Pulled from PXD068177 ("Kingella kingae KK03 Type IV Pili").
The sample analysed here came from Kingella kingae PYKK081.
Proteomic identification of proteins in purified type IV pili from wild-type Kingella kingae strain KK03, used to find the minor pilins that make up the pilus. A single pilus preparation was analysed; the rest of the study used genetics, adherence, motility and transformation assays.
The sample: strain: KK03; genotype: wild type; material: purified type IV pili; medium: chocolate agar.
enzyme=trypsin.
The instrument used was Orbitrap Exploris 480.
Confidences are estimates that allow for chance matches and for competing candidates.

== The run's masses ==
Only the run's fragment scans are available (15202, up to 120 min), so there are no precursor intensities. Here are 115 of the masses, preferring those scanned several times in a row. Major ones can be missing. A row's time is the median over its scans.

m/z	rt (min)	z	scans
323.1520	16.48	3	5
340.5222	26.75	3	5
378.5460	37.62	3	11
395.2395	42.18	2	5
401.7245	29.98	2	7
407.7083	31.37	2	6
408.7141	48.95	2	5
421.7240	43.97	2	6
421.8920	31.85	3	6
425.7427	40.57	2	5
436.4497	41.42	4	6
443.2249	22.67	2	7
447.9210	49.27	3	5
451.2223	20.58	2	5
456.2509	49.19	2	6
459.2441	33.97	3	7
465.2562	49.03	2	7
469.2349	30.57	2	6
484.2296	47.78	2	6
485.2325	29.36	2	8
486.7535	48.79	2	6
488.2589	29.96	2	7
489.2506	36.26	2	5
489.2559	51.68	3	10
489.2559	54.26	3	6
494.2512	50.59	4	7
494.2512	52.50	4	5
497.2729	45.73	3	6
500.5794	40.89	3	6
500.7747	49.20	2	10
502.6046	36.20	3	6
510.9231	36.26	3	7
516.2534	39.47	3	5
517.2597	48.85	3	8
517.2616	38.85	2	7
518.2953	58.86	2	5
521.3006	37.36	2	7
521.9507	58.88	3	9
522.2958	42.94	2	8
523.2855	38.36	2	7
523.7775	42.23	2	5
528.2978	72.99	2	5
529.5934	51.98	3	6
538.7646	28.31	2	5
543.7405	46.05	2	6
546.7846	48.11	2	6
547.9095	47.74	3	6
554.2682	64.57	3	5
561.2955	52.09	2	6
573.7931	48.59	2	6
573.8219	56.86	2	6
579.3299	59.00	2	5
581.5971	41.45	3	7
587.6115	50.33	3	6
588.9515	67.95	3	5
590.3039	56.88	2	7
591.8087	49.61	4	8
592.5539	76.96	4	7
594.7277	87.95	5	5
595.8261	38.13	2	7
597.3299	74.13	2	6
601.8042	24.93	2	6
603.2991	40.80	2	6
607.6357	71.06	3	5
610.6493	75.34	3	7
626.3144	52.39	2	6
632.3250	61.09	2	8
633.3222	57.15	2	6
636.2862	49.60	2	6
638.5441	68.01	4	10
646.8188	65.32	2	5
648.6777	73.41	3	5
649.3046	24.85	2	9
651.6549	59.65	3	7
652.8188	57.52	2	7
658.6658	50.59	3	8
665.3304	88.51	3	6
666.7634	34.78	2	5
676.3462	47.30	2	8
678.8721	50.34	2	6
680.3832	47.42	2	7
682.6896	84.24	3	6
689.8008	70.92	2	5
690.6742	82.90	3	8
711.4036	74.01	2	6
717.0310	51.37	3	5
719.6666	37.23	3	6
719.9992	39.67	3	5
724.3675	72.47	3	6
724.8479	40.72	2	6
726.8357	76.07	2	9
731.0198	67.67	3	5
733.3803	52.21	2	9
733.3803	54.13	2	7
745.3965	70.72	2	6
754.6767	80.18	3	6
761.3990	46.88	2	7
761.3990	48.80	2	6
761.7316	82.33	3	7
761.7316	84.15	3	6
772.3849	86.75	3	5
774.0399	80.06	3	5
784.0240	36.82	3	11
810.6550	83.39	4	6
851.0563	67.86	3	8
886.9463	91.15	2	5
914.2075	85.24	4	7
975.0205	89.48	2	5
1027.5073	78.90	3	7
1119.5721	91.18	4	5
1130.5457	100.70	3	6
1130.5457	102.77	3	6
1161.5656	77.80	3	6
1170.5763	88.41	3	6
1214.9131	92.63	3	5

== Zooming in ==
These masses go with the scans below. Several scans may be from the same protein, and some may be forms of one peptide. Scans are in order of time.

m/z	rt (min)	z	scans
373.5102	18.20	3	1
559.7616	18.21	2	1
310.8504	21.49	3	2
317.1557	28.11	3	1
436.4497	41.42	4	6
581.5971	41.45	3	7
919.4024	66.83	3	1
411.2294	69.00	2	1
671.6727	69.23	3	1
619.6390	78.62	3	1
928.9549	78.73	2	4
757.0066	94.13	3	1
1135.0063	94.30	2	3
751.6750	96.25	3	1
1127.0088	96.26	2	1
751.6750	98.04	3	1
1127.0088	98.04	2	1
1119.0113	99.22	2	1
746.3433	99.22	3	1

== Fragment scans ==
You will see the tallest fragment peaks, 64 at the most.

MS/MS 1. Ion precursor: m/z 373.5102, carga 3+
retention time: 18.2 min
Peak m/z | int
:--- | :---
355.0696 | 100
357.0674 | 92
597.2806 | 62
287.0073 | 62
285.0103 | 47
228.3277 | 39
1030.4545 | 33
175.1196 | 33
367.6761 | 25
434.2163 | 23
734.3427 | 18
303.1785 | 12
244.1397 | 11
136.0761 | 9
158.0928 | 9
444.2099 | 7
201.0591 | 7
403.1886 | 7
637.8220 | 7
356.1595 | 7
Interpretation: AQNAHYMQR
Confidence in the match: confident
Could also be: none
From: PilC2 (pilC2, B6SE68)
Fragment assignments: {"597.2806": "y(4)", "1030.4545": "y(8)-NH3", "175.1196": "y(1)", "367.6761": "y(5) 2+", "434.2163": "y(3)", "734.3427": "y(5)", "303.1785": "y(2)", "136.0761": "immonium Y", "158.0928": "y(1)-NH3", "403.1886": "y(6) 2+"}

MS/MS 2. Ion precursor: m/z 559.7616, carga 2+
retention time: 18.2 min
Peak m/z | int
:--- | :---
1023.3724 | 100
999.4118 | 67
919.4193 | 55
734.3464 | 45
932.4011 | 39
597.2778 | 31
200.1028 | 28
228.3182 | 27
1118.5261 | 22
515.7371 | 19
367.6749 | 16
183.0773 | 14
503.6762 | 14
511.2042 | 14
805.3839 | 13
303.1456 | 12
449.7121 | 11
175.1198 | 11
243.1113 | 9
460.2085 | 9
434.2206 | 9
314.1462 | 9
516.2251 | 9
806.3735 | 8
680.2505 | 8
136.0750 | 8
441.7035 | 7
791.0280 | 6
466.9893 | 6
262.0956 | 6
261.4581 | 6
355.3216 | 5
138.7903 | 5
The same neutral mass as scan 1, at another charge and at about the same time. Shared peaks include scan 1's y(1), y(3), y(4), y(5) and y(5) 2+.
Interpretation: AQNAHYMQR
Confidence in the match: confident
Could also be: none
From: PilC2 (pilC2, B6SE68)
Fragment assignments: {"919.4193": "y(7)", "734.3464": "y(5)", "597.2778": "y(4)", "200.1028": "b(2)", "515.7371": "y(8)-NH3 2+", "367.6749": "y(5) 2+", "183.0773": "b(2)-NH3", "805.3839": "y(6)", "175.1198": "y(1)", "243.1113": "internal QN", "460.2085": "y(7) 2+", "434.2206": "y(3)", "314.1462": "b(3)", "136.0750": "immonium Y"}

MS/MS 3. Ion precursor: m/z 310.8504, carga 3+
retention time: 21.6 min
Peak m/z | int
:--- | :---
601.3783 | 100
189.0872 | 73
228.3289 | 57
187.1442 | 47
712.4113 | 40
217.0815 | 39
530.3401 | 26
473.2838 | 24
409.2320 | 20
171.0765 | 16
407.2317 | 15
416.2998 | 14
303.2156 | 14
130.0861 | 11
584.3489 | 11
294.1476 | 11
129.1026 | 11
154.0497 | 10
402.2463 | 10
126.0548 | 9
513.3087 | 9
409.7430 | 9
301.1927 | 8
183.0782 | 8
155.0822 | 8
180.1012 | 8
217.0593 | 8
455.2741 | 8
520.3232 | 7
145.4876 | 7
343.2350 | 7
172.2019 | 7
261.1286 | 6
Interpretation: LSEANIRK
Confidence in the match: confident
Could also be: none
From: PilC2 (pilC2, B6SE68)
Fragment assignments: {"601.3783": "y(5)", "712.4113": "y(6)-H2O", "530.3401": "y(4)", "409.2320": "y(7) 2+", "416.2998": "y(3)", "303.2156": "y(2)", "130.0861": "y(1)-NH3", "584.3489": "y(5)-NH3", "129.1026": "y(1)-H2O", "513.3087": "y(4)-NH3", "301.1927": "y(5) 2+", "455.2741": "internal ANIR"}

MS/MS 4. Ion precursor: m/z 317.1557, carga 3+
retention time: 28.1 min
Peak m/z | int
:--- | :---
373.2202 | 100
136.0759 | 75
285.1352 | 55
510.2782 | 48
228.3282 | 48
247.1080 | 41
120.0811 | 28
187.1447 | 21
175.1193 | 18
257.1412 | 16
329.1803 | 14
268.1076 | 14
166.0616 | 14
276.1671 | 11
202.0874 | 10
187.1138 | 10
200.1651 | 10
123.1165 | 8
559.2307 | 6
Interpretation: EYFHPTR
Confidence in the match: confident
Could also be: none
From: PilC2 (pilC2, B6SE68)
Fragment assignments: {"373.2202": "y(3)", "136.0759": "immonium Y", "285.1352": "internal FH", "510.2782": "y(4)", "120.0811": "immonium F", "175.1193": "y(1)", "257.1412": "internal FH-CO", "329.1803": "y(5) 2+", "276.1671": "y(2)", "187.1138": "y(3) 2+", "559.2307": "b(4)-H2O"}

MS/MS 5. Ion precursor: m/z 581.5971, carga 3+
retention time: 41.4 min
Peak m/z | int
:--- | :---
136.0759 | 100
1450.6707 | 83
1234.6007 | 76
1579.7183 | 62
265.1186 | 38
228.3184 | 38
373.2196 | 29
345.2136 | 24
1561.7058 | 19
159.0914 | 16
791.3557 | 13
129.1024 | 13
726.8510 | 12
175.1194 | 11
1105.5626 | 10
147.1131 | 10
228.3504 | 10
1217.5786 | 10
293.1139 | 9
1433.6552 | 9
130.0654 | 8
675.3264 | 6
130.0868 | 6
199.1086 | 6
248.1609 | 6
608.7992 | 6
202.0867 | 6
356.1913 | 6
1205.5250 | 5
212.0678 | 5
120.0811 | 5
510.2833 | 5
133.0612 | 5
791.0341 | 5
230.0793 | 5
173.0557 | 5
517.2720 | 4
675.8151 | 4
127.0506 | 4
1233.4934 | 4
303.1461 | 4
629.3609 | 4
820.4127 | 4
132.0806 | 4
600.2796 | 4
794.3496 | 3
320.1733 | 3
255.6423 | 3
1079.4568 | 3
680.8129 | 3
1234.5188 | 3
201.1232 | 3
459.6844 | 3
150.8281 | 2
Against scan 4, the neutral mass is about 793.32 Da heavier. Recurring here: scan 4's y(1), y(3) and y(4).
Interpretation: YETDEREYFHPTR
Confidence in the match: confident
Could also be: none
From: PilC2 (pilC2, B6SE68)
Fragment assignments: {"136.0759": "immonium Y", "1450.6707": "y(11)", "1234.6007": "y(9)", "1579.7183": "y(12)", "265.1186": "a(2)", "373.2196": "y(3)", "1561.7058": "y(12)-H2O", "175.1194": "y(1)", "1105.5626": "y(8)", "1217.5786": "y(9)-NH3", "293.1139": "b(2)", "1433.6552": "y(11)-NH3", "675.3264": "y(10) 2+", "199.1086": "internal PT", "608.7992": "y(9)-H2O 2+", "356.1913": "y(3)-NH3", "120.0811": "immonium F", "510.2833": "y(4)", "1233.4934": "b(9)", "820.4127": "y(6)", "320.1733": "y(5)-H2O 2+", "255.6423": "y(4) 2+"}

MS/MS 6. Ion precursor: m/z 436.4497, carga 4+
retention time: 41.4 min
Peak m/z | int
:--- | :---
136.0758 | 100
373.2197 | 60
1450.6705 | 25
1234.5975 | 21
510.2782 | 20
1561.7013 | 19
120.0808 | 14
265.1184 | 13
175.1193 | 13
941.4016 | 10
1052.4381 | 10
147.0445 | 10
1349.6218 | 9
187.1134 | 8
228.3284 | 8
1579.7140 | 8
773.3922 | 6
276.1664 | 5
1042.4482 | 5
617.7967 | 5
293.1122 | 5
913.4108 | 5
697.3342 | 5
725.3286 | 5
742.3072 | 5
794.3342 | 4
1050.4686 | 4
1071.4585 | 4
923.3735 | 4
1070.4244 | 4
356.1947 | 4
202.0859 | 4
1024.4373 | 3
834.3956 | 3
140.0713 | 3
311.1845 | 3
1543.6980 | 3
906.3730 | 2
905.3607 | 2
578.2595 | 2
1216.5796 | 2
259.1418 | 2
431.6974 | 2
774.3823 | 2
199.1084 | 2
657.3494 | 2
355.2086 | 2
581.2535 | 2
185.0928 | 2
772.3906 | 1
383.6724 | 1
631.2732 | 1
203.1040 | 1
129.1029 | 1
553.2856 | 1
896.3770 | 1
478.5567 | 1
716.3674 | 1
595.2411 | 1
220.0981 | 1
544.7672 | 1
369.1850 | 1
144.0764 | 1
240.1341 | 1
The same neutral mass as scan 5, in a different charge state and at about the same time. Shared peaks include that scan's b(2), y(1), y(3), y(4), y(9), y(11) and y(12).
Interpretation: YETDEREYFHPTR
Confidence in the match: confident
Could also be: none
From: PilC2 (pilC2, B6SE68)
Fragment assignments: {"136.0758": "immonium Y", "373.2197": "y(3)", "1450.6705": "y(11)", "1234.5975": "y(9)", "510.2782": "y(4)", "1561.7013": "y(12)-H2O", "120.0808": "immonium F", "265.1184": "a(2)", "175.1193": "y(1)", "1349.6218": "y(10)", "187.1134": "y(3) 2+", "1579.7140": "y(12)", "276.1664": "y(2)", "617.7967": "y(9) 2+", "293.1122": "b(2)", "794.3342": "b(6)", "923.3735": "b(7)", "356.1947": "y(3)-NH3", "905.3607": "b(7)-H2O", "578.2595": "internal EREY", "1216.5796": "y(9)-H2O", "259.1418": "y(2)-NH3", "199.1084": "internal PT", "657.3494": "y(5)", "355.2086": "y(3)-H2O", "553.2856": "y(8) 2+", "544.7672": "y(8)-NH3 2+", "369.1850": "y(8) 3+"}

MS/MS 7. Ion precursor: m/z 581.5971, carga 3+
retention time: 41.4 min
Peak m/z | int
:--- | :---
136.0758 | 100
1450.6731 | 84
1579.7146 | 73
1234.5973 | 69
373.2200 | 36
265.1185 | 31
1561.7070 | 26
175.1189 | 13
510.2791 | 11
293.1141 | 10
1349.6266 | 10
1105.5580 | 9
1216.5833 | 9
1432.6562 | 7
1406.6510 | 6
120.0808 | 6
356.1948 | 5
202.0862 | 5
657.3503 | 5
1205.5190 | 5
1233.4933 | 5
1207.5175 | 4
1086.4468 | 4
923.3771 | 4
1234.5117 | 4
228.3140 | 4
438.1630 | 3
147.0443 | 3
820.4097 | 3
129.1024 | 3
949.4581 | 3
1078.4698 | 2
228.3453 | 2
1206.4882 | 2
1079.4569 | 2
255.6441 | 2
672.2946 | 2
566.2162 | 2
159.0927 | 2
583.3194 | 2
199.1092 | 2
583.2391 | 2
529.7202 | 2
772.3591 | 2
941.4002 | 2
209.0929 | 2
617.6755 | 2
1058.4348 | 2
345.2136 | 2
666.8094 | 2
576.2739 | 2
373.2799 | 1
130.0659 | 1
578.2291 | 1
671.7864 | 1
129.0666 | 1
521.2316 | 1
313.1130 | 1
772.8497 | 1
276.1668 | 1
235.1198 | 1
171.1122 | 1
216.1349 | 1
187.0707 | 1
The same precursor as scan 5 and at about the same time. Shared peaks include that scan's y(3), y(4), y(4) 2+, y(6), y(8), y(9), y(11) and y(12).
Interpretation: YETDEREYFHPTR
Confidence in the match: confident
Could also be: none
From: PilC2 (pilC2, B6SE68)
Fragment assignments: {"136.0758": "immonium Y", "1450.6731": "y(11)", "1579.7146": "y(12)", "1234.5973": "y(9)", "373.2200": "y(3)", "265.1185": "a(2)", "1561.7070": "y(12)-H2O", "175.1189": "y(1)", "510.2791": "y(4)", "293.1141": "b(2)", "1349.6266": "y(10)", "1105.5580": "y(8)", "1216.5833": "y(9)-H2O", "1432.6562": "y(11)-H2O", "120.0808": "immonium F", "356.1948": "y(3)-NH3", "657.3503": "y(5)", "1086.4468": "b(8)", "923.3771": "b(7)", "820.4097": "y(6)", "949.4581": "y(7)", "255.6441": "y(4) 2+", "199.1092": "internal PT", "666.8094": "y(10)-NH3 2+", "276.1668": "y(2)", "235.1198": "internal HP", "171.1122": "internal PT-CO"}

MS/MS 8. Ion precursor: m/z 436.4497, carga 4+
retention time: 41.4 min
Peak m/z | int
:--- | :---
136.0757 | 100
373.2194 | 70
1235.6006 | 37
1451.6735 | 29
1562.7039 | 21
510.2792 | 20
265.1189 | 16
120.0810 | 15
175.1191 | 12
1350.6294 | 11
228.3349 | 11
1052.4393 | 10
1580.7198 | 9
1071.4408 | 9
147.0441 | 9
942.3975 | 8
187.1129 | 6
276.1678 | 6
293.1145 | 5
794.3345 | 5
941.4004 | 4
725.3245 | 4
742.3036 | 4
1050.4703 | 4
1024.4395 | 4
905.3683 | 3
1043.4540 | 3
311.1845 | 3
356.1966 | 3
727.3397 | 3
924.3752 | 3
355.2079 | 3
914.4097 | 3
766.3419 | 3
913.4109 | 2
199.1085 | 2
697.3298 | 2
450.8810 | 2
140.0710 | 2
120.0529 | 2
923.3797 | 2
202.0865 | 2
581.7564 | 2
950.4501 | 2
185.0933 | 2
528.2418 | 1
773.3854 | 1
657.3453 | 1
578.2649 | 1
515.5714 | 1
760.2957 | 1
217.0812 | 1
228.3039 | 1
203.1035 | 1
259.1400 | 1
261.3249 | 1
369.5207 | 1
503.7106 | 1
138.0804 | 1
The same precursor as scan 6 and at about the same time. Recurring here: scan 6's b(6), b(7), y(1), y(2), y(3), y(3) 2+, y(4) and y(5).
Interpretation: YETDEREYFHPTR
Confidence in the match: confident
Could also be: none
From: PilC2 (pilC2, B6SE68)
Fragment assignments: {"136.0757": "immonium Y", "373.2194": "y(3)", "1562.7039": "y(12)-NH3", "510.2792": "y(4)", "265.1189": "a(2)", "120.0810": "immonium F", "175.1191": "y(1)", "187.1129": "y(3) 2+", "276.1678": "y(2)", "293.1145": "b(2)", "794.3345": "b(6)", "905.3683": "b(7)-H2O", "356.1966": "y(3)-NH3", "355.2079": "y(3)-H2O", "766.3419": "a(6)", "199.1085": "internal PT", "923.3797": "b(7)", "657.3453": "y(5)", "217.0812": "internal TD", "259.1400": "y(2)-NH3"}

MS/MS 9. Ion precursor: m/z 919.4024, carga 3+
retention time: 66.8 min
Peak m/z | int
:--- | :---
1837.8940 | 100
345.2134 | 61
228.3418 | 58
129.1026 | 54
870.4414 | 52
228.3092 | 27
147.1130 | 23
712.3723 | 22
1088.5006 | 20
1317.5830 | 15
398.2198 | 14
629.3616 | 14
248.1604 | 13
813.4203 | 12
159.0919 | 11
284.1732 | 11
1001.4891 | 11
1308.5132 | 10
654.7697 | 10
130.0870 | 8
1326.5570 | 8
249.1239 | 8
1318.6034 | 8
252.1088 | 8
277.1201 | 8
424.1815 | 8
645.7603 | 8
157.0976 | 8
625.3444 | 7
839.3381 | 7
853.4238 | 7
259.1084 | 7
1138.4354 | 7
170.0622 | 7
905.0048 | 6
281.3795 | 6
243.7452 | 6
Interpretation: EFFLHDSM[Oxidation]DTSLNDSMGTSGAVNHK
Confidence in the match: confident
Could also be: none
From: PilC2 (pilC2, B6SE68)
Fragment assignments: {"129.1026": "y(1)-H2O", "870.4414": "y(9)", "147.1130": "y(1)", "712.3723": "y(7)", "1088.5006": "y(11)", "1317.5830": "y(13)", "398.2198": "y(3)", "813.4203": "y(8)", "284.1732": "y(2)", "1001.4891": "y(10)", "1308.5132": "b(11)-H2O", "654.7697": "b(11)-H2O 2+", "130.0870": "y(1)-NH3", "1326.5570": "b(11)", "249.1239": "a(2)", "252.1088": "internal NH", "277.1201": "b(2)", "424.1815": "b(3)", "625.3444": "y(6)", "853.4238": "y(9)-NH3", "259.1084": "b(2)-H2O", "1138.4354": "b(9)"}

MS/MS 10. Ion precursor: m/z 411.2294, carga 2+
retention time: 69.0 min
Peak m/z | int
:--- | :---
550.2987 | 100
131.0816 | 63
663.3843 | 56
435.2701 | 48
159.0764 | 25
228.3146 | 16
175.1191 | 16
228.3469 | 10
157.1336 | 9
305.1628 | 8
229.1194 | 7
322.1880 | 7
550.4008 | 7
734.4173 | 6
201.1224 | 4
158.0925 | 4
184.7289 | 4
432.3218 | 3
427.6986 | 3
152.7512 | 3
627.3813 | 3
Interpretation: SAIDIFR
Confidence in the match: confident
Could also be: none
From: PilC2 (pilC2, B6SE68)
Fragment assignments: {"550.2987": "y(4)", "131.0816": "a(2)", "663.3843": "y(5)", "435.2701": "y(3)", "159.0764": "b(2)", "175.1191": "y(1)", "305.1628": "y(2)-NH3", "229.1194": "internal ID", "322.1880": "y(2)", "734.4173": "y(6)", "201.1224": "internal ID-CO", "158.0925": "y(1)-NH3"}

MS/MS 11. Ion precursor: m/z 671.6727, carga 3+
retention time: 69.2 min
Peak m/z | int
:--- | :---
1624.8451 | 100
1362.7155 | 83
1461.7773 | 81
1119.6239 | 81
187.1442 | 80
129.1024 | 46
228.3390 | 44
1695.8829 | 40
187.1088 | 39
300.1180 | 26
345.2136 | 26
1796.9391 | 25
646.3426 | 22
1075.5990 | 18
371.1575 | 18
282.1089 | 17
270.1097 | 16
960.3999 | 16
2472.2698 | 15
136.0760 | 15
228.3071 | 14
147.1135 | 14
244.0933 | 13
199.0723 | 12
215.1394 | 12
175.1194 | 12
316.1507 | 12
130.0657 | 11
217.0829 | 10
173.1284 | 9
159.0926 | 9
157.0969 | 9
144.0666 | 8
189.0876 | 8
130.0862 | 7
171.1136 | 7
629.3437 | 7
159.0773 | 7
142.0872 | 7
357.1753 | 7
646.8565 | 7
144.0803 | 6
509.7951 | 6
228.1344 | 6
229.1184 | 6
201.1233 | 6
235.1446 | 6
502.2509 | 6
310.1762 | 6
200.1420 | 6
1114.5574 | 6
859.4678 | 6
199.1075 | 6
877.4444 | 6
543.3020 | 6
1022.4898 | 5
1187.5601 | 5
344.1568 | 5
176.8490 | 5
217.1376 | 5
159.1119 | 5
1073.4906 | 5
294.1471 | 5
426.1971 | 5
Interpretation: DTTAYVAGDTPTQTFLRR
Confidence in the match: confident
Could also be: none
From: PilC2 (pilC2, B6SE68)
Fragment assignments: {"1624.8451": "y(14)", "1362.7155": "y(12)", "1461.7773": "y(13)", "1119.6239": "y(9)", "1695.8829": "y(15)", "300.1180": "b(3)-H2O", "1796.9391": "y(16)", "646.3426": "y(11) 2+", "371.1575": "b(4)-H2O", "136.0760": "immonium Y", "244.0933": "internal AGD", "199.0723": "b(2)-H2O", "175.1194": "y(1)", "217.0829": "b(2)", "189.0876": "a(2)", "171.1136": "internal VA", "509.7951": "y(8) 2+", "228.1344": "internal VAG", "199.1075": "internal TP"}

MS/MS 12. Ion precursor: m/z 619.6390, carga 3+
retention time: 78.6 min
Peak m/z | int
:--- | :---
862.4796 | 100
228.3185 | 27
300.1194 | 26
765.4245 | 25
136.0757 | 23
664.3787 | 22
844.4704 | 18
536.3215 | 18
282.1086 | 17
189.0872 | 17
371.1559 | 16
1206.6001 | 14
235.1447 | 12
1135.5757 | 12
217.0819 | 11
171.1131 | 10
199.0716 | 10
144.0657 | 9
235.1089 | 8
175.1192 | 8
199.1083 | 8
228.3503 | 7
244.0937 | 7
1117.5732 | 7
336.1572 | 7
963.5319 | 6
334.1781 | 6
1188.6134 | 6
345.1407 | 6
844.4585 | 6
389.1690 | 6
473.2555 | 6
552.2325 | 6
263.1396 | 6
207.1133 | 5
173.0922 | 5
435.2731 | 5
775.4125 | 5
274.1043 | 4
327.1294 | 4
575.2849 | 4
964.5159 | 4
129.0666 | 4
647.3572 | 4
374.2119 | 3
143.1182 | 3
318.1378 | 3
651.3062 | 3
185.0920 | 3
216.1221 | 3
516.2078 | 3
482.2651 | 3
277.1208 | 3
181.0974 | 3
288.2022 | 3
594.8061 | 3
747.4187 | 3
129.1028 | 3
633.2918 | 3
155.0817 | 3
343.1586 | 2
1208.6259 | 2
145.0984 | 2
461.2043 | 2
Against scan 11, this peptide measures about 156.10 Da lighter. Shared peaks include scan 11's b(2) and y(1). Shifted by that mass: scan 11's y(9) to 963.5319 (y(8) here), y(12) to 1206.6001 (y(11) here).
Interpretation: DTTAYVAGDTPTQTFLR
Confidence in the match: confident
Could also be: none
From: PilC2 (pilC2, B6SE68)
Fragment assignments: {"862.4796": "y(7)", "300.1194": "b(3)-H2O", "765.4245": "y(6)", "136.0757": "immonium Y", "664.3787": "y(5)", "844.4704": "y(7)-H2O", "536.3215": "y(4)", "189.0872": "a(2)", "371.1559": "b(4)-H2O", "1206.6001": "y(11)", "235.1447": "internal YV-CO", "1135.5757": "y(10)", "217.0819": "b(2)", "171.1131": "internal VA", "199.0716": "b(2)-H2O", "235.1089": "internal AY", "175.1192": "y(1)", "199.1083": "internal TP", "244.0937": "internal AGD", "1117.5732": "y(10)-H2O", "336.1572": "internal TAY", "963.5319": "y(8)", "334.1781": "internal AYV", "1188.6134": "y(11)-H2O", "345.1407": "internal AGDT", "389.1690": "b(4)", "473.2555": "y(8)-H2O 2+", "552.2325": "b(5)", "263.1396": "internal YV", "207.1133": "internal AY-CO", "173.0922": "internal TA", "435.2731": "y(3)", "274.1043": "internal GDT", "575.2849": "internal PTQTF", "129.0666": "internal AG", "647.3572": "y(5)-NH3", "374.2119": "y(6)-H2O 2+", "143.1182": "internal VA-CO", "651.3062": "b(6)", "482.2651": "y(8) 2+", "181.0974": "internal TP-H2O", "288.2022": "y(2)", "594.8061": "y(11)-H2O 2+", "747.4187": "y(6)-H2O", "633.2918": "b(6)-H2O", "155.0817": "internal TA-H2O", "145.0984": "internal TA-CO"}

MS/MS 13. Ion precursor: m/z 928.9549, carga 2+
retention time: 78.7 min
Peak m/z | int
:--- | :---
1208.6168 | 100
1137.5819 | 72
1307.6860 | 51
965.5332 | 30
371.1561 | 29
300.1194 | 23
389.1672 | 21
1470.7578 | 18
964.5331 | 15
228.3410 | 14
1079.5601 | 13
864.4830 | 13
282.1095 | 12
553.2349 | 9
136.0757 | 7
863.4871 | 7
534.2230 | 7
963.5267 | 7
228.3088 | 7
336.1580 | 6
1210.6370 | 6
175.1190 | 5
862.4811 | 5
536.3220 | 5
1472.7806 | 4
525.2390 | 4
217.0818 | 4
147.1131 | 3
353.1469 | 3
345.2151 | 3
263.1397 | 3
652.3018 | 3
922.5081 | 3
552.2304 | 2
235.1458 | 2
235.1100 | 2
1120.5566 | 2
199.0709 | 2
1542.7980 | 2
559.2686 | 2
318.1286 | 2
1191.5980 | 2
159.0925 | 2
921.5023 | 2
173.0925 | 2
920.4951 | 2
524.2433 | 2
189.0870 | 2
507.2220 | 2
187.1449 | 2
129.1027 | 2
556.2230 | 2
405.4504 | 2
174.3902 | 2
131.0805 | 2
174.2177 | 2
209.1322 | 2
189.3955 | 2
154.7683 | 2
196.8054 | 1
The same neutral mass as scan 12, at another charge and at about the same time. Shared peaks include that scan's b(2), b(4), b(5), y(1), y(4), y(7) and y(8).
Interpretation: DTTAYVAGDTPTQTFLR
Confidence in the match: confident
Could also be: none
From: PilC2 (pilC2, B6SE68)
Fragment assignments: {"371.1561": "b(4)-H2O", "300.1194": "b(3)-H2O", "389.1672": "b(4)", "136.0757": "immonium Y", "534.2230": "b(5)-H2O", "963.5267": "y(8)", "336.1580": "internal TAY", "175.1190": "y(1)", "862.4811": "y(7)", "536.3220": "y(4)", "217.0818": "b(2)", "552.2304": "b(5)", "199.0709": "b(2)-H2O", "318.1286": "b(3)", "189.0870": "a(2)"}

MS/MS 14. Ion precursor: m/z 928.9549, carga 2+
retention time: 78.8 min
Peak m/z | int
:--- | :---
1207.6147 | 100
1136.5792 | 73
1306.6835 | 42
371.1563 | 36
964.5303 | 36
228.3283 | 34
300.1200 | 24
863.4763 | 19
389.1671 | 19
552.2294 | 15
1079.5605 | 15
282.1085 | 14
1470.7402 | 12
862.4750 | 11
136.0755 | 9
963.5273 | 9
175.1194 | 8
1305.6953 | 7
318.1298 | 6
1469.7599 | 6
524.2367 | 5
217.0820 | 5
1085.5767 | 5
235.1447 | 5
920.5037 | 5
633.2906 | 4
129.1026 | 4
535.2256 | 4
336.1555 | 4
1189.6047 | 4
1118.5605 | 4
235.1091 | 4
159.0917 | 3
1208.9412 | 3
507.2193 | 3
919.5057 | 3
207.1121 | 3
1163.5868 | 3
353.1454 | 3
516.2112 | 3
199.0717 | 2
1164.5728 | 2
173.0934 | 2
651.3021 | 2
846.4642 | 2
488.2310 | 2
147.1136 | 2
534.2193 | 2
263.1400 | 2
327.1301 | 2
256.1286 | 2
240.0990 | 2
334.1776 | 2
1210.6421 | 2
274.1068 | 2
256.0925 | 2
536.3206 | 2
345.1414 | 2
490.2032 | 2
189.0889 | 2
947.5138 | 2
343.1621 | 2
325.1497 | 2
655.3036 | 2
Same precursor as scan 13 and at about the same time. The peaks in common include scan 13's b(2), b(3), b(4), b(5), y(1), y(4), y(7) and y(8).
Interpretation: DTTAYVAGDTPTQTFLR
Confidence in the match: confident
Could also be: none
From: PilC2 (pilC2, B6SE68)
Fragment assignments: {"371.1563": "b(4)-H2O", "300.1200": "b(3)-H2O", "389.1671": "b(4)", "552.2294": "b(5)", "862.4750": "y(7)", "136.0755": "immonium Y", "963.5273": "y(8)", "175.1194": "y(1)", "318.1298": "b(3)", "524.2367": "a(5)", "217.0820": "b(2)", "633.2906": "b(6)-H2O", "336.1555": "internal TAY", "199.0717": "b(2)-H2O", "651.3021": "b(6)", "534.2193": "b(5)-H2O", "334.1776": "internal AYV", "536.3206": "y(4)", "345.1414": "internal AGDT", "189.0889": "a(2)", "343.1621": "internal VAGD"}

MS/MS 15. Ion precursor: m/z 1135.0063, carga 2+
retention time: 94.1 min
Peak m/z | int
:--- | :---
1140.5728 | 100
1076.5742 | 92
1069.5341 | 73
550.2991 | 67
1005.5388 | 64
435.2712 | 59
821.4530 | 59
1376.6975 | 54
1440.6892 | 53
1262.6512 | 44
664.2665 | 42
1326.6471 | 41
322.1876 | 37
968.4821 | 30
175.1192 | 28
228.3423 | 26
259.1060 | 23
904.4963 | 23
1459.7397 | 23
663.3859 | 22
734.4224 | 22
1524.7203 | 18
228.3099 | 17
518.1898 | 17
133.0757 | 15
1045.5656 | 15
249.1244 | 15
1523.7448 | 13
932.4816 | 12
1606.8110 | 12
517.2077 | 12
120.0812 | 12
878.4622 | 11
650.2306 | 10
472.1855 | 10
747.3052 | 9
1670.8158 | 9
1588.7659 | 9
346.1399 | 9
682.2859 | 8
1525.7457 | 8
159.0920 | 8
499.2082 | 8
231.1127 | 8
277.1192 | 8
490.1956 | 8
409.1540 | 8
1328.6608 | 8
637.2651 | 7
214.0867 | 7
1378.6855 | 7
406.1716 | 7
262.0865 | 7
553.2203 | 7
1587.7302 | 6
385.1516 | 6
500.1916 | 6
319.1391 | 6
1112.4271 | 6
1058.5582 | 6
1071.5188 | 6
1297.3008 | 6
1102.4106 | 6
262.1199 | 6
Relative to scan 10, the neutral mass is about 1447.55 Da heavier. The peaks in common include scan 10's y(1), y(2), y(3), y(4), y(5) and y(6).
Interpretation: EFSGNFM[Oxidation]NWATM[Oxidation]SAIDIFR
Confidence in the match: confident
Could also be: none
From: PilC2 (pilC2, B6SE68)
Fragment assignments: {"1140.5728": "y(10)", "1076.5742": "y(10)-CH4SO", "1069.5341": "y(9)", "550.2991": "y(4)", "1005.5388": "y(9)-CH4SO", "435.2712": "y(3)", "821.4530": "y(7)", "1376.6975": "y(12)-CH4SO", "1440.6892": "y(12)", "1262.6512": "y(11)-CH4SO", "664.2665": "b(6)-H2O", "1326.6471": "y(11)", "322.1876": "y(2)", "968.4821": "y(8)", "175.1192": "y(1)", "259.1060": "b(2)-H2O", "663.3859": "y(5)", "734.4224": "y(6)", "518.1898": "b(5)-NH3", "249.1244": "a(2)", "517.2077": "b(5)-H2O", "120.0812": "immonium F", "346.1399": "b(3)-H2O", "682.2859": "b(6)", "159.0920": "immonium W", "277.1192": "b(2)", "409.1540": "internal NFM[Oxidation]", "406.1716": "internal FSGN", "262.0865": "internal M[Oxidation]N", "1587.7302": "y(13)", "319.1391": "internal GNF", "262.1199": "internal NF"}

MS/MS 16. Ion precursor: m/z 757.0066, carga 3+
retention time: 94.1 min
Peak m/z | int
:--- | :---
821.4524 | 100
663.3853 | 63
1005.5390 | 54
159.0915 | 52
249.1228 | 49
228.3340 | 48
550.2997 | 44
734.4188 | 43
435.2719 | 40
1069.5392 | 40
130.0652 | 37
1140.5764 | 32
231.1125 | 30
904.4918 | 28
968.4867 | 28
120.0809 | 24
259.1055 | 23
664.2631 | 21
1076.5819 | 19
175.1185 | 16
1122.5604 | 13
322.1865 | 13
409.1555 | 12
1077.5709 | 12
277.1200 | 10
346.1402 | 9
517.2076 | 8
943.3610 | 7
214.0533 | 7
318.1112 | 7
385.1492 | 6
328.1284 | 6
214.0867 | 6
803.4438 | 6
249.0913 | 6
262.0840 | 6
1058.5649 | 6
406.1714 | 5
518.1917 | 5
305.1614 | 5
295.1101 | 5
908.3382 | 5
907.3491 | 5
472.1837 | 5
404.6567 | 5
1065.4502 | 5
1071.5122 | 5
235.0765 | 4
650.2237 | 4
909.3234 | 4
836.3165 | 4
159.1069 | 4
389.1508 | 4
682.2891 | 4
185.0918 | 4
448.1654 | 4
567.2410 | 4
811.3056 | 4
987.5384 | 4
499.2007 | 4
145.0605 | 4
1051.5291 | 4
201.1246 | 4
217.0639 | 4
Same neutral mass as scan 15, in a different charge state and at about the same time. The peaks in common include that scan's y(3), y(4), y(5), y(6), y(7), y(8), y(9) and y(10).
Interpretation: EFSGNFM[Oxidation]NWATM[Oxidation]SAIDIFR
Confidence in the match: confident
Could also be: none
From: PilC2 (pilC2, B6SE68)
Fragment assignments: {"821.4524": "y(7)", "663.3853": "y(5)", "1005.5390": "y(9)-CH4SO", "159.0915": "immonium W", "249.1228": "a(2)", "550.2997": "y(4)", "734.4188": "y(6)", "435.2719": "y(3)", "1069.5392": "y(9)", "1140.5764": "y(10)", "904.4918": "y(8)-CH4SO", "968.4867": "y(8)", "120.0809": "immonium F", "259.1055": "b(2)-H2O", "664.2631": "b(6)-H2O", "1076.5819": "y(10)-CH4SO", "175.1185": "y(1)", "1122.5604": "y(10)-H2O", "322.1865": "y(2)", "409.1555": "internal NFM[Oxidation]", "277.1200": "b(2)", "346.1402": "b(3)-H2O", "517.2076": "b(5)-H2O", "943.3610": "b(8)", "803.4438": "y(7)-H2O", "249.0913": "internal TM[Oxidation]", "262.0840": "internal M[Oxidation]N", "406.1714": "internal FSGN", "518.1917": "b(5)-NH3", "305.1614": "y(2)-NH3", "295.1101": "internal FM[Oxidation]", "1065.4502": "b(9)-CH4SO", "235.0765": "internal M[Oxidation]S", "682.2891": "b(6)", "448.1654": "internal M[Oxidation]NW", "811.3056": "b(7)-H2O", "145.0605": "internal SG", "1051.5291": "y(9)-H2O", "217.0639": "internal M[Oxidation]S-H2O"}

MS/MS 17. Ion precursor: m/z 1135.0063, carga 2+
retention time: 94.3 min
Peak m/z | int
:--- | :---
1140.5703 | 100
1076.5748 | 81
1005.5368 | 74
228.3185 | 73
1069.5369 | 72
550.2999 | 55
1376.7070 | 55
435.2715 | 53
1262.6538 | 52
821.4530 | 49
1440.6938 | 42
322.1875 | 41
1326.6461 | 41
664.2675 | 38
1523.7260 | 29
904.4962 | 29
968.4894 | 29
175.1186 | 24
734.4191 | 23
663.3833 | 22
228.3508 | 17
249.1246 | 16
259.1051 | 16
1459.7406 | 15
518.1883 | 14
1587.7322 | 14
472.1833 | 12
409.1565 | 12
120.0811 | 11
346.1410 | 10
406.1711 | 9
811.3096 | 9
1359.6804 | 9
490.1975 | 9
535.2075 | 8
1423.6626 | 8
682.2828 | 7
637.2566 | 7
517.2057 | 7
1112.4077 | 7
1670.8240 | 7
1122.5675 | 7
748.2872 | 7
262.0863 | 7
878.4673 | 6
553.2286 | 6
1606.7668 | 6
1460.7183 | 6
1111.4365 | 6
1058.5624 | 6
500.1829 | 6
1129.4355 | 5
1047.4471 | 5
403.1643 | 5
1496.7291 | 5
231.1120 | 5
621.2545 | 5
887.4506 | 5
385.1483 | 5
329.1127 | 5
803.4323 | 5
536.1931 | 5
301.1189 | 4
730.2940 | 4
Same precursor as scan 15 and at about the same time. Recurring here: that scan's y(6), y(7), y(8), y(9), y(10), y(11), y(12) and y(13).
Interpretation: EFSGNFM[Oxidation]NWATM[Oxidation]SAIDIFR
Confidence in the match: confident
Could also be: none
From: PilC2 (pilC2, B6SE68)
Fragment assignments: {"1140.5703": "y(10)", "1076.5748": "y(10)-CH4SO", "1005.5368": "y(9)-CH4SO", "1069.5369": "y(9)", "550.2999": "y(4)", "435.2715": "y(3)", "1262.6538": "y(11)-CH4SO", "821.4530": "y(7)", "1440.6938": "y(12)", "322.1875": "y(2)", "1326.6461": "y(11)", "664.2675": "b(6)-H2O", "1523.7260": "y(13)-CH4SO", "968.4894": "y(8)", "175.1186": "y(1)", "734.4191": "y(6)", "663.3833": "y(5)", "249.1246": "a(2)", "259.1051": "b(2)-H2O", "518.1883": "b(5)-NH3", "1587.7322": "y(13)", "409.1565": "internal NFM[Oxidation]", "120.0811": "immonium F", "346.1410": "b(3)-H2O", "406.1711": "internal FSGN", "811.3096": "b(7)-H2O", "1423.6626": "y(12)-NH3", "682.2828": "b(6)", "517.2057": "b(5)-H2O", "1112.4077": "b(9)-NH3", "1122.5675": "y(10)-H2O", "262.0863": "internal M[Oxidation]N", "1111.4365": "b(9)-H2O", "1129.4355": "b(9)", "403.1643": "b(4)-H2O", "803.4323": "y(7)-H2O"}

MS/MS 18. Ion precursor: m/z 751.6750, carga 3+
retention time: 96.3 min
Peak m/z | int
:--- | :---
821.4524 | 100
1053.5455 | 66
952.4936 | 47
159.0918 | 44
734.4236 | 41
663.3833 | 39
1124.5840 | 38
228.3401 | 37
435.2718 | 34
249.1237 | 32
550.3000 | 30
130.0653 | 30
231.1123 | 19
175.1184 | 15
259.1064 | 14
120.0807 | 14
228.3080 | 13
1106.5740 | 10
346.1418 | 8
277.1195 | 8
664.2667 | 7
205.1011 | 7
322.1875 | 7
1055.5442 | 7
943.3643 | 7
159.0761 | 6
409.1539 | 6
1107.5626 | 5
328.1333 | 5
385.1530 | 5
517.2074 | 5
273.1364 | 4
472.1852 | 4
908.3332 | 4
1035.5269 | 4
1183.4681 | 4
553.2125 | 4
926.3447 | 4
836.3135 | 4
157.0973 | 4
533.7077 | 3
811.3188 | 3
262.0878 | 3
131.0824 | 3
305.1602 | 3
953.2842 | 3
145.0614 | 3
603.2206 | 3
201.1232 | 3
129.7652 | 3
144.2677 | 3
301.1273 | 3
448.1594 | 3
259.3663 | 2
Compared with scan 16, the neutral mass is about 15.99 Da lighter. The peaks in common include that scan's b(8), y(1), y(2), y(3), y(4), y(5), y(6) and y(7). Moved by the same mass: scan 16's y(8) to 952.4936, y(9) to 1053.5455, y(10) to 1124.5840.
Interpretation: EFSGNFM[Oxidation]NWATMSAIDIFR
Confidence in the match: confident
Could also be: none
From: PilC2 (pilC2, B6SE68)
Fragment assignments: {"821.4524": "y(7)", "1053.5455": "y(9)", "952.4936": "y(8)", "159.0918": "immonium W", "734.4236": "y(6)", "663.3833": "y(5)", "1124.5840": "y(10)", "435.2718": "y(3)", "249.1237": "a(2)", "550.3000": "y(4)", "175.1184": "y(1)", "259.1064": "b(2)-H2O", "120.0807": "immonium F", "1106.5740": "y(10)-H2O", "346.1418": "b(3)-H2O", "277.1195": "b(2)", "664.2667": "b(6)-H2O", "322.1875": "y(2)", "943.3643": "b(8)", "159.0761": "internal SA", "409.1539": "internal NFM[Oxidation]", "1107.5626": "y(10)-NH3", "517.2074": "b(5)-H2O", "1035.5269": "y(9)-H2O", "1183.4681": "b(10)-NH3", "926.3447": "b(8)-NH3", "811.3188": "b(7)-H2O", "262.0878": "internal M[Oxidation]N", "131.0824": "internal SA-CO", "305.1602": "y(2)-NH3", "145.0614": "internal SG"}

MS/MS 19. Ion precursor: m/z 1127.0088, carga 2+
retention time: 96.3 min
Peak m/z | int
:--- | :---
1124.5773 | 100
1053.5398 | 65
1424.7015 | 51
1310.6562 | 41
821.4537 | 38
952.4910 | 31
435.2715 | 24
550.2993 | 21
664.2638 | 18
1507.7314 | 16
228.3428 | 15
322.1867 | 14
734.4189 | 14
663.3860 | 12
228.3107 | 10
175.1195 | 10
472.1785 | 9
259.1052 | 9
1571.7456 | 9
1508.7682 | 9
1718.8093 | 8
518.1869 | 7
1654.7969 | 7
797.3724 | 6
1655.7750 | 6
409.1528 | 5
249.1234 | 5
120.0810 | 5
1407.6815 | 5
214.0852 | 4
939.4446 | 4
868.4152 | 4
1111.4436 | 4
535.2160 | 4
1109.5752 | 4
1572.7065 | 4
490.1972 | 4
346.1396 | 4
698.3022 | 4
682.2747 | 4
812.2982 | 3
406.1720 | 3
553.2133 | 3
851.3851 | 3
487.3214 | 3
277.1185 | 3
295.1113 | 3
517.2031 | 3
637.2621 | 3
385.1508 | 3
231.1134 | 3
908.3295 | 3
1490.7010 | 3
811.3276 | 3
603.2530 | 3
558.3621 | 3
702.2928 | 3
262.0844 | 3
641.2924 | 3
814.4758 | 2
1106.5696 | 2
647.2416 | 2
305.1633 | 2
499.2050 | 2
Same neutral mass as scan 18, at another charge and at about the same time. The peaks in common include that scan's y(3), y(4), y(5), y(6), y(7), y(8), y(9) and y(10).
Interpretation: EFSGNFM[Oxidation]NWATMSAIDIFR
Confidence in the match: confident
Could also be: none
From: PilC2 (pilC2, B6SE68)
Fragment assignments: {"1124.5773": "y(10)", "1053.5398": "y(9)", "1424.7015": "y(12)", "1310.6562": "y(11)", "821.4537": "y(7)", "952.4910": "y(8)", "435.2715": "y(3)", "550.2993": "y(4)", "1507.7314": "y(13)-CH4SO", "322.1867": "y(2)", "734.4189": "y(6)", "663.3860": "y(5)", "175.1195": "y(1)", "259.1052": "b(2)-H2O", "1571.7456": "y(13)", "1718.8093": "y(14)", "518.1869": "b(5)-NH3", "1654.7969": "y(14)-CH4SO", "409.1528": "internal NFM[Oxidation]", "249.1234": "a(2)", "120.0810": "immonium F", "1407.6815": "y(12)-NH3", "1111.4436": "b(9)-H2O", "535.2160": "b(5)", "346.1396": "b(3)-H2O", "812.2982": "b(7)-NH3", "406.1720": "internal FSGN", "851.3851": "y(14)-NH3 2+", "277.1185": "b(2)", "295.1113": "internal FM[Oxidation]", "517.2031": "b(5)-H2O", "262.0844": "internal M[Oxidation]N", "1106.5696": "y(10)-H2O", "305.1633": "y(2)-NH3"}

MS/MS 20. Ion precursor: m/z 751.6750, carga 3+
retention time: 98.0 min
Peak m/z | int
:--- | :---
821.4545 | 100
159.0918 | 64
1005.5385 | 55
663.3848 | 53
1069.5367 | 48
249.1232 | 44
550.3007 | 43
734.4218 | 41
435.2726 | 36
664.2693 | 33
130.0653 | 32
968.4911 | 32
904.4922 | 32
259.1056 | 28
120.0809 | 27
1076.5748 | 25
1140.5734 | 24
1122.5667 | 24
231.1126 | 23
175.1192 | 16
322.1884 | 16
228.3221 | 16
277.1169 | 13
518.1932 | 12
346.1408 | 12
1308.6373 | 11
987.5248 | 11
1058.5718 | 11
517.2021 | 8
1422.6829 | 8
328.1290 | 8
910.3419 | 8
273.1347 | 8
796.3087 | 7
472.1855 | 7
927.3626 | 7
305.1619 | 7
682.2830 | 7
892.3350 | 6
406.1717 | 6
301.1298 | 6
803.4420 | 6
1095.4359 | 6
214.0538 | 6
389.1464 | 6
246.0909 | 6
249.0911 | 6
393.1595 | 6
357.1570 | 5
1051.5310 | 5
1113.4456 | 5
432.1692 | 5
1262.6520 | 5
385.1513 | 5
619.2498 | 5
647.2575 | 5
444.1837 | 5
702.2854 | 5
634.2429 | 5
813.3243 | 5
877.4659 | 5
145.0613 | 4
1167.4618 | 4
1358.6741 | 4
The same precursor as scan 18, but 2 min later. A modification may sit on another residue here, which would move the fragments between the two sites. Shared peaks include scan 18's b(2), y(1), y(2), y(3), y(4), y(5), y(6) and y(7).
Interpretation: EFSGNFMNWATM[Oxidation]SAIDIFR
Confidence in the match: confident
Could also be: none
From: PilC2 (pilC2, B6SE68)
Fragment assignments: {"821.4545": "y(7)", "159.0918": "immonium W", "1005.5385": "y(9)-CH4SO", "663.3848": "y(5)", "1069.5367": "y(9)", "249.1232": "a(2)", "550.3007": "y(4)", "734.4218": "y(6)", "435.2726": "y(3)", "664.2693": "b(6)-H2O", "968.4911": "y(8)", "904.4922": "y(8)-CH4SO", "259.1056": "b(2)-H2O", "120.0809": "immonium F", "1076.5748": "y(10)-CH4SO", "1140.5734": "y(10)", "1122.5667": "y(10)-H2O", "175.1192": "y(1)", "322.1884": "y(2)", "277.1169": "b(2)", "518.1932": "b(5)-NH3", "346.1408": "b(3)-H2O", "1308.6373": "y(11)-H2O", "517.2021": "b(5)-H2O", "1422.6829": "y(12)-H2O", "910.3419": "b(8)-NH3", "273.1347": "internal NW-CO", "927.3626": "b(8)", "305.1619": "y(2)-NH3", "682.2830": "b(6)", "406.1717": "internal FSGN", "301.1298": "internal NW", "803.4420": "y(7)-H2O", "1095.4359": "b(9)-H2O", "246.0909": "internal MN", "249.0911": "internal TM[Oxidation]", "393.1595": "internal NFM", "1051.5310": "y(9)-H2O", "1113.4456": "b(9)", "432.1692": "internal MNW", "1262.6520": "y(11)-CH4SO", "813.3243": "b(7)", "145.0613": "internal SG", "1167.4618": "b(10)-NH3"}

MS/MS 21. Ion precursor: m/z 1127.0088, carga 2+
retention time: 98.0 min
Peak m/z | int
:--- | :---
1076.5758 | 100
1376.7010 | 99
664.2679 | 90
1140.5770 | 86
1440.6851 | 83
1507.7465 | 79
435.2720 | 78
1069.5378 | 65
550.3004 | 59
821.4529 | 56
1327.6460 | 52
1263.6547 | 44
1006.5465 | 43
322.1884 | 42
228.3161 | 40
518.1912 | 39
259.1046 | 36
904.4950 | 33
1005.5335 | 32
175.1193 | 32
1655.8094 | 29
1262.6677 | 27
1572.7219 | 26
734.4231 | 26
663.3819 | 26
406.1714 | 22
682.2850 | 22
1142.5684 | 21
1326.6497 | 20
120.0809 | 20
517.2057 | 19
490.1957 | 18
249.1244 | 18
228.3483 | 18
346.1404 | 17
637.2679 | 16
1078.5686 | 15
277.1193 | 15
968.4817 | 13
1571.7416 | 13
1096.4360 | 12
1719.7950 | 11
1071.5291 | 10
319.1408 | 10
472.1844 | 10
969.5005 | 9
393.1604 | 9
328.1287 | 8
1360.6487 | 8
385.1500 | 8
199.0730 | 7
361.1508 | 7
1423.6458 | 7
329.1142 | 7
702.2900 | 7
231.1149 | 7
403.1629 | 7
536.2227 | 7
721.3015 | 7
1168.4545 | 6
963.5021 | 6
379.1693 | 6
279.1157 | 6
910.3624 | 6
Same precursor as scan 19, but 2 min later. A modification may sit on another residue here, which would move the fragments between the two sites. The peaks in common include scan 19's y(1), y(2), y(3), y(4), y(5), y(6), y(7) and y(13).
Interpretation: EFSGNFMNWATM[Oxidation]SAIDIFR
Confidence in the match: confident
Could also be: none
From: PilC2 (pilC2, B6SE68)
Fragment assignments: {"1076.5758": "y(10)-CH4SO", "1376.7010": "y(12)-CH4SO", "664.2679": "b(6)-H2O", "1140.5770": "y(10)", "1440.6851": "y(12)", "1507.7465": "y(13)-CH4SO", "435.2720": "y(3)", "1069.5378": "y(9)", "550.3004": "y(4)", "821.4529": "y(7)", "322.1884": "y(2)", "518.1912": "b(5)-NH3", "259.1046": "internal SGN", "904.4950": "y(8)-CH4SO", "1005.5335": "y(9)-CH4SO", "175.1193": "y(1)", "734.4231": "y(6)", "663.3819": "y(5)", "406.1714": "internal FSGN", "682.2850": "b(6)", "1326.6497": "y(11)", "120.0809": "immonium F", "517.2057": "b(5)-H2O", "249.1244": "a(2)", "346.1404": "b(3)-H2O", "277.1193": "b(2)", "968.4817": "y(8)", "1571.7416": "y(13)", "319.1408": "internal GNF", "393.1604": "internal NFM", "403.1629": "b(4)-H2O", "279.1157": "internal FM"}

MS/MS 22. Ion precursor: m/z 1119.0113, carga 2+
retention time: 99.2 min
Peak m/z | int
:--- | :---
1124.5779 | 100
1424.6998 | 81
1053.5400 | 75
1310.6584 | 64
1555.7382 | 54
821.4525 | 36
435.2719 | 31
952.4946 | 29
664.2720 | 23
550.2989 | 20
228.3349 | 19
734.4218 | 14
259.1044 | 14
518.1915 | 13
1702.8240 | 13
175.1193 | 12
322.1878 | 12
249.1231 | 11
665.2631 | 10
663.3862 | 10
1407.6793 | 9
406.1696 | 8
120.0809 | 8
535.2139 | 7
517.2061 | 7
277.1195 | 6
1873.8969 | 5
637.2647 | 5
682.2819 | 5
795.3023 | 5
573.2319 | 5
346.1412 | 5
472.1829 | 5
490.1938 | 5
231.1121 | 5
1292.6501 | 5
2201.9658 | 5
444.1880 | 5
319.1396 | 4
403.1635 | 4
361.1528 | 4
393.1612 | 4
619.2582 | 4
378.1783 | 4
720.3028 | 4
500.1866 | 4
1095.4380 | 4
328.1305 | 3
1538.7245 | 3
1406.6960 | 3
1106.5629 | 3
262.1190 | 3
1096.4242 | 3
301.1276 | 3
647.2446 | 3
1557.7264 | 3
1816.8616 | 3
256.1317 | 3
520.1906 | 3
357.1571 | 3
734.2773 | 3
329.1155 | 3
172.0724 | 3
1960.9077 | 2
Against scan 19, this peptide measures about 16.00 Da lighter. Shared peaks include that scan's y(5), y(6), y(7), y(8), y(9), y(10), y(11) and y(12). Moved by the same mass: that scan's y(13) to 1555.7382, y(14) to 1702.8240.
Interpretation: EFSGNFMNWATMSAIDIFR
Confidence in the match: confident
Could also be: none
From: PilC2 (pilC2, B6SE68)
Fragment assignments: {"1124.5779": "y(10)", "1424.6998": "y(12)", "1053.5400": "y(9)", "1310.6584": "y(11)", "1555.7382": "y(13)", "821.4525": "y(7)", "435.2719": "y(3)", "952.4946": "y(8)", "664.2720": "b(6)-H2O", "550.2989": "y(4)", "734.4218": "y(6)", "259.1044": "internal SGN", "518.1915": "b(5)-NH3", "1702.8240": "y(14)", "175.1193": "y(1)", "322.1878": "y(2)", "249.1231": "a(2)", "665.2631": "b(6)-NH3", "663.3862": "y(5)", "1407.6793": "y(12)-NH3", "406.1696": "internal FSGN", "120.0809": "immonium F", "535.2139": "b(5)", "517.2061": "b(5)-H2O", "277.1195": "b(2)", "682.2819": "b(6)", "346.1412": "b(3)-H2O", "1292.6501": "y(11)-H2O", "319.1396": "internal GNF", "403.1635": "b(4)-H2O", "393.1612": "internal NFM", "1095.4380": "b(9)-H2O", "1538.7245": "y(13)-NH3", "1406.6960": "y(12)-H2O", "1106.5629": "y(10)-H2O", "262.1190": "internal NF", "1096.4242": "b(9)-NH3", "301.1276": "internal NW", "1816.8616": "y(15)", "172.0724": "internal GN", "1960.9077": "y(17)"}

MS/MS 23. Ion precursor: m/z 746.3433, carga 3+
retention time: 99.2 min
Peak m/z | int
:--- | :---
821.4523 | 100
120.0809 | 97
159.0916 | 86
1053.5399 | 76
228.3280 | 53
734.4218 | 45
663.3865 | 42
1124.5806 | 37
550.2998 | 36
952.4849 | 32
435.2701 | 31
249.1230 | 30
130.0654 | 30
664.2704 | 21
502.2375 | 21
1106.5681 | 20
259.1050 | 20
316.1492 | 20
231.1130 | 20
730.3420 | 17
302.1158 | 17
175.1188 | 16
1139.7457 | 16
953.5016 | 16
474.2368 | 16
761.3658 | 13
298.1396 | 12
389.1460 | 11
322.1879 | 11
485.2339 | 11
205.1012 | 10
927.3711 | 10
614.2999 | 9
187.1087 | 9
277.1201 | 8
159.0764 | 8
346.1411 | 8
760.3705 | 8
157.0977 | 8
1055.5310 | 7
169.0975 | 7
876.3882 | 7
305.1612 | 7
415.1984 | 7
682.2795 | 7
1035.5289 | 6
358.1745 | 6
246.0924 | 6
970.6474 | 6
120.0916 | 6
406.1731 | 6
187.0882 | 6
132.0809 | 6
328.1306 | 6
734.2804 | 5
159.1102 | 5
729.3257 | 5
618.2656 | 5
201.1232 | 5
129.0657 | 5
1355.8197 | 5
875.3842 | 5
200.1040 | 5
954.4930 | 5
Same neutral mass as scan 22, at another charge and at about the same time. Recurring here: scan 22's y(3), y(4), y(5), y(6), y(7), y(8), y(9) and y(10).
Interpretation: EFSGNFMNWATMSAIDIFR
Confidence in the match: confident
Could also be: none
From: PilC2 (pilC2, B6SE68)
Fragment assignments: {"821.4523": "y(7)", "120.0809": "immonium F", "159.0916": "immonium W", "1053.5399": "y(9)", "734.4218": "y(6)", "663.3865": "y(5)", "1124.5806": "y(10)", "550.2998": "y(4)", "952.4849": "y(8)", "435.2701": "y(3)", "249.1230": "a(2)", "664.2704": "b(6)-H2O", "1106.5681": "y(10)-H2O", "259.1050": "b(2)-H2O", "175.1188": "y(1)", "322.1879": "y(2)", "927.3711": "b(8)", "277.1201": "b(2)", "159.0764": "internal SA", "346.1411": "b(3)-H2O", "305.1612": "y(2)-NH3", "682.2795": "b(6)", "1035.5289": "y(9)-H2O", "246.0924": "internal MN", "406.1731": "internal FSGN"}

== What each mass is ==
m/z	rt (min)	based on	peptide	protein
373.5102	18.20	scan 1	AQNAHYMQR	pilC2
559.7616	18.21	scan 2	AQNAHYMQR	pilC2
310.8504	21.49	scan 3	LSEANIRK	pilC2
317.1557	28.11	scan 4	EYFHPTR	pilC2
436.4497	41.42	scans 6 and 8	YETDEREYFHPTR	pilC2
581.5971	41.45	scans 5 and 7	YETDEREYFHPTR	pilC2
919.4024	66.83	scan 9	EFFLHDSM[Oxidation]DTSLNDSMGTSGAVNHK	pilC2
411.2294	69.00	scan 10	SAIDIFR	pilC2
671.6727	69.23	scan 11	DTTAYVAGDTPTQTFLRR	pilC2
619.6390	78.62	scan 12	DTTAYVAGDTPTQTFLR	pilC2
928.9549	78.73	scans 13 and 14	DTTAYVAGDTPTQTFLR	pilC2
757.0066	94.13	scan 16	EFSGNFM[Oxidation]NWATM[Oxidation]SAIDIFR	pilC2
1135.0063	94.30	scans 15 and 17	EFSGNFM[Oxidation]NWATM[Oxidation]SAIDIFR	pilC2
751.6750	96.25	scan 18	EFSGNFM[Oxidation]NWATMSAIDIFR	pilC2
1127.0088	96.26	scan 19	EFSGNFM[Oxidation]NWATMSAIDIFR	pilC2
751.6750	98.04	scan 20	EFSGNFMNWATM[Oxidation]SAIDIFR	pilC2
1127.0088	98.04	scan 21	EFSGNFMNWATM[Oxidation]SAIDIFR	pilC2
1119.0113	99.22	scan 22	EFSGNFMNWATMSAIDIFR	pilC2
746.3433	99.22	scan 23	EFSGNFMNWATMSAIDIFR	pilC2

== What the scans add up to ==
- Scans 1, 2, 3, 4, 5, 6, 7, 8, 9, 10, 11, 12, 13, 14, 15, 16, 17, 18, 19, 20, 21, 22 and 23: 9 peptides of PilC2 (pilC2, B6SE68). These scans cover residues 179-216, 233-251, 266-283, 289-297 and 301-308 of its 1502 residues.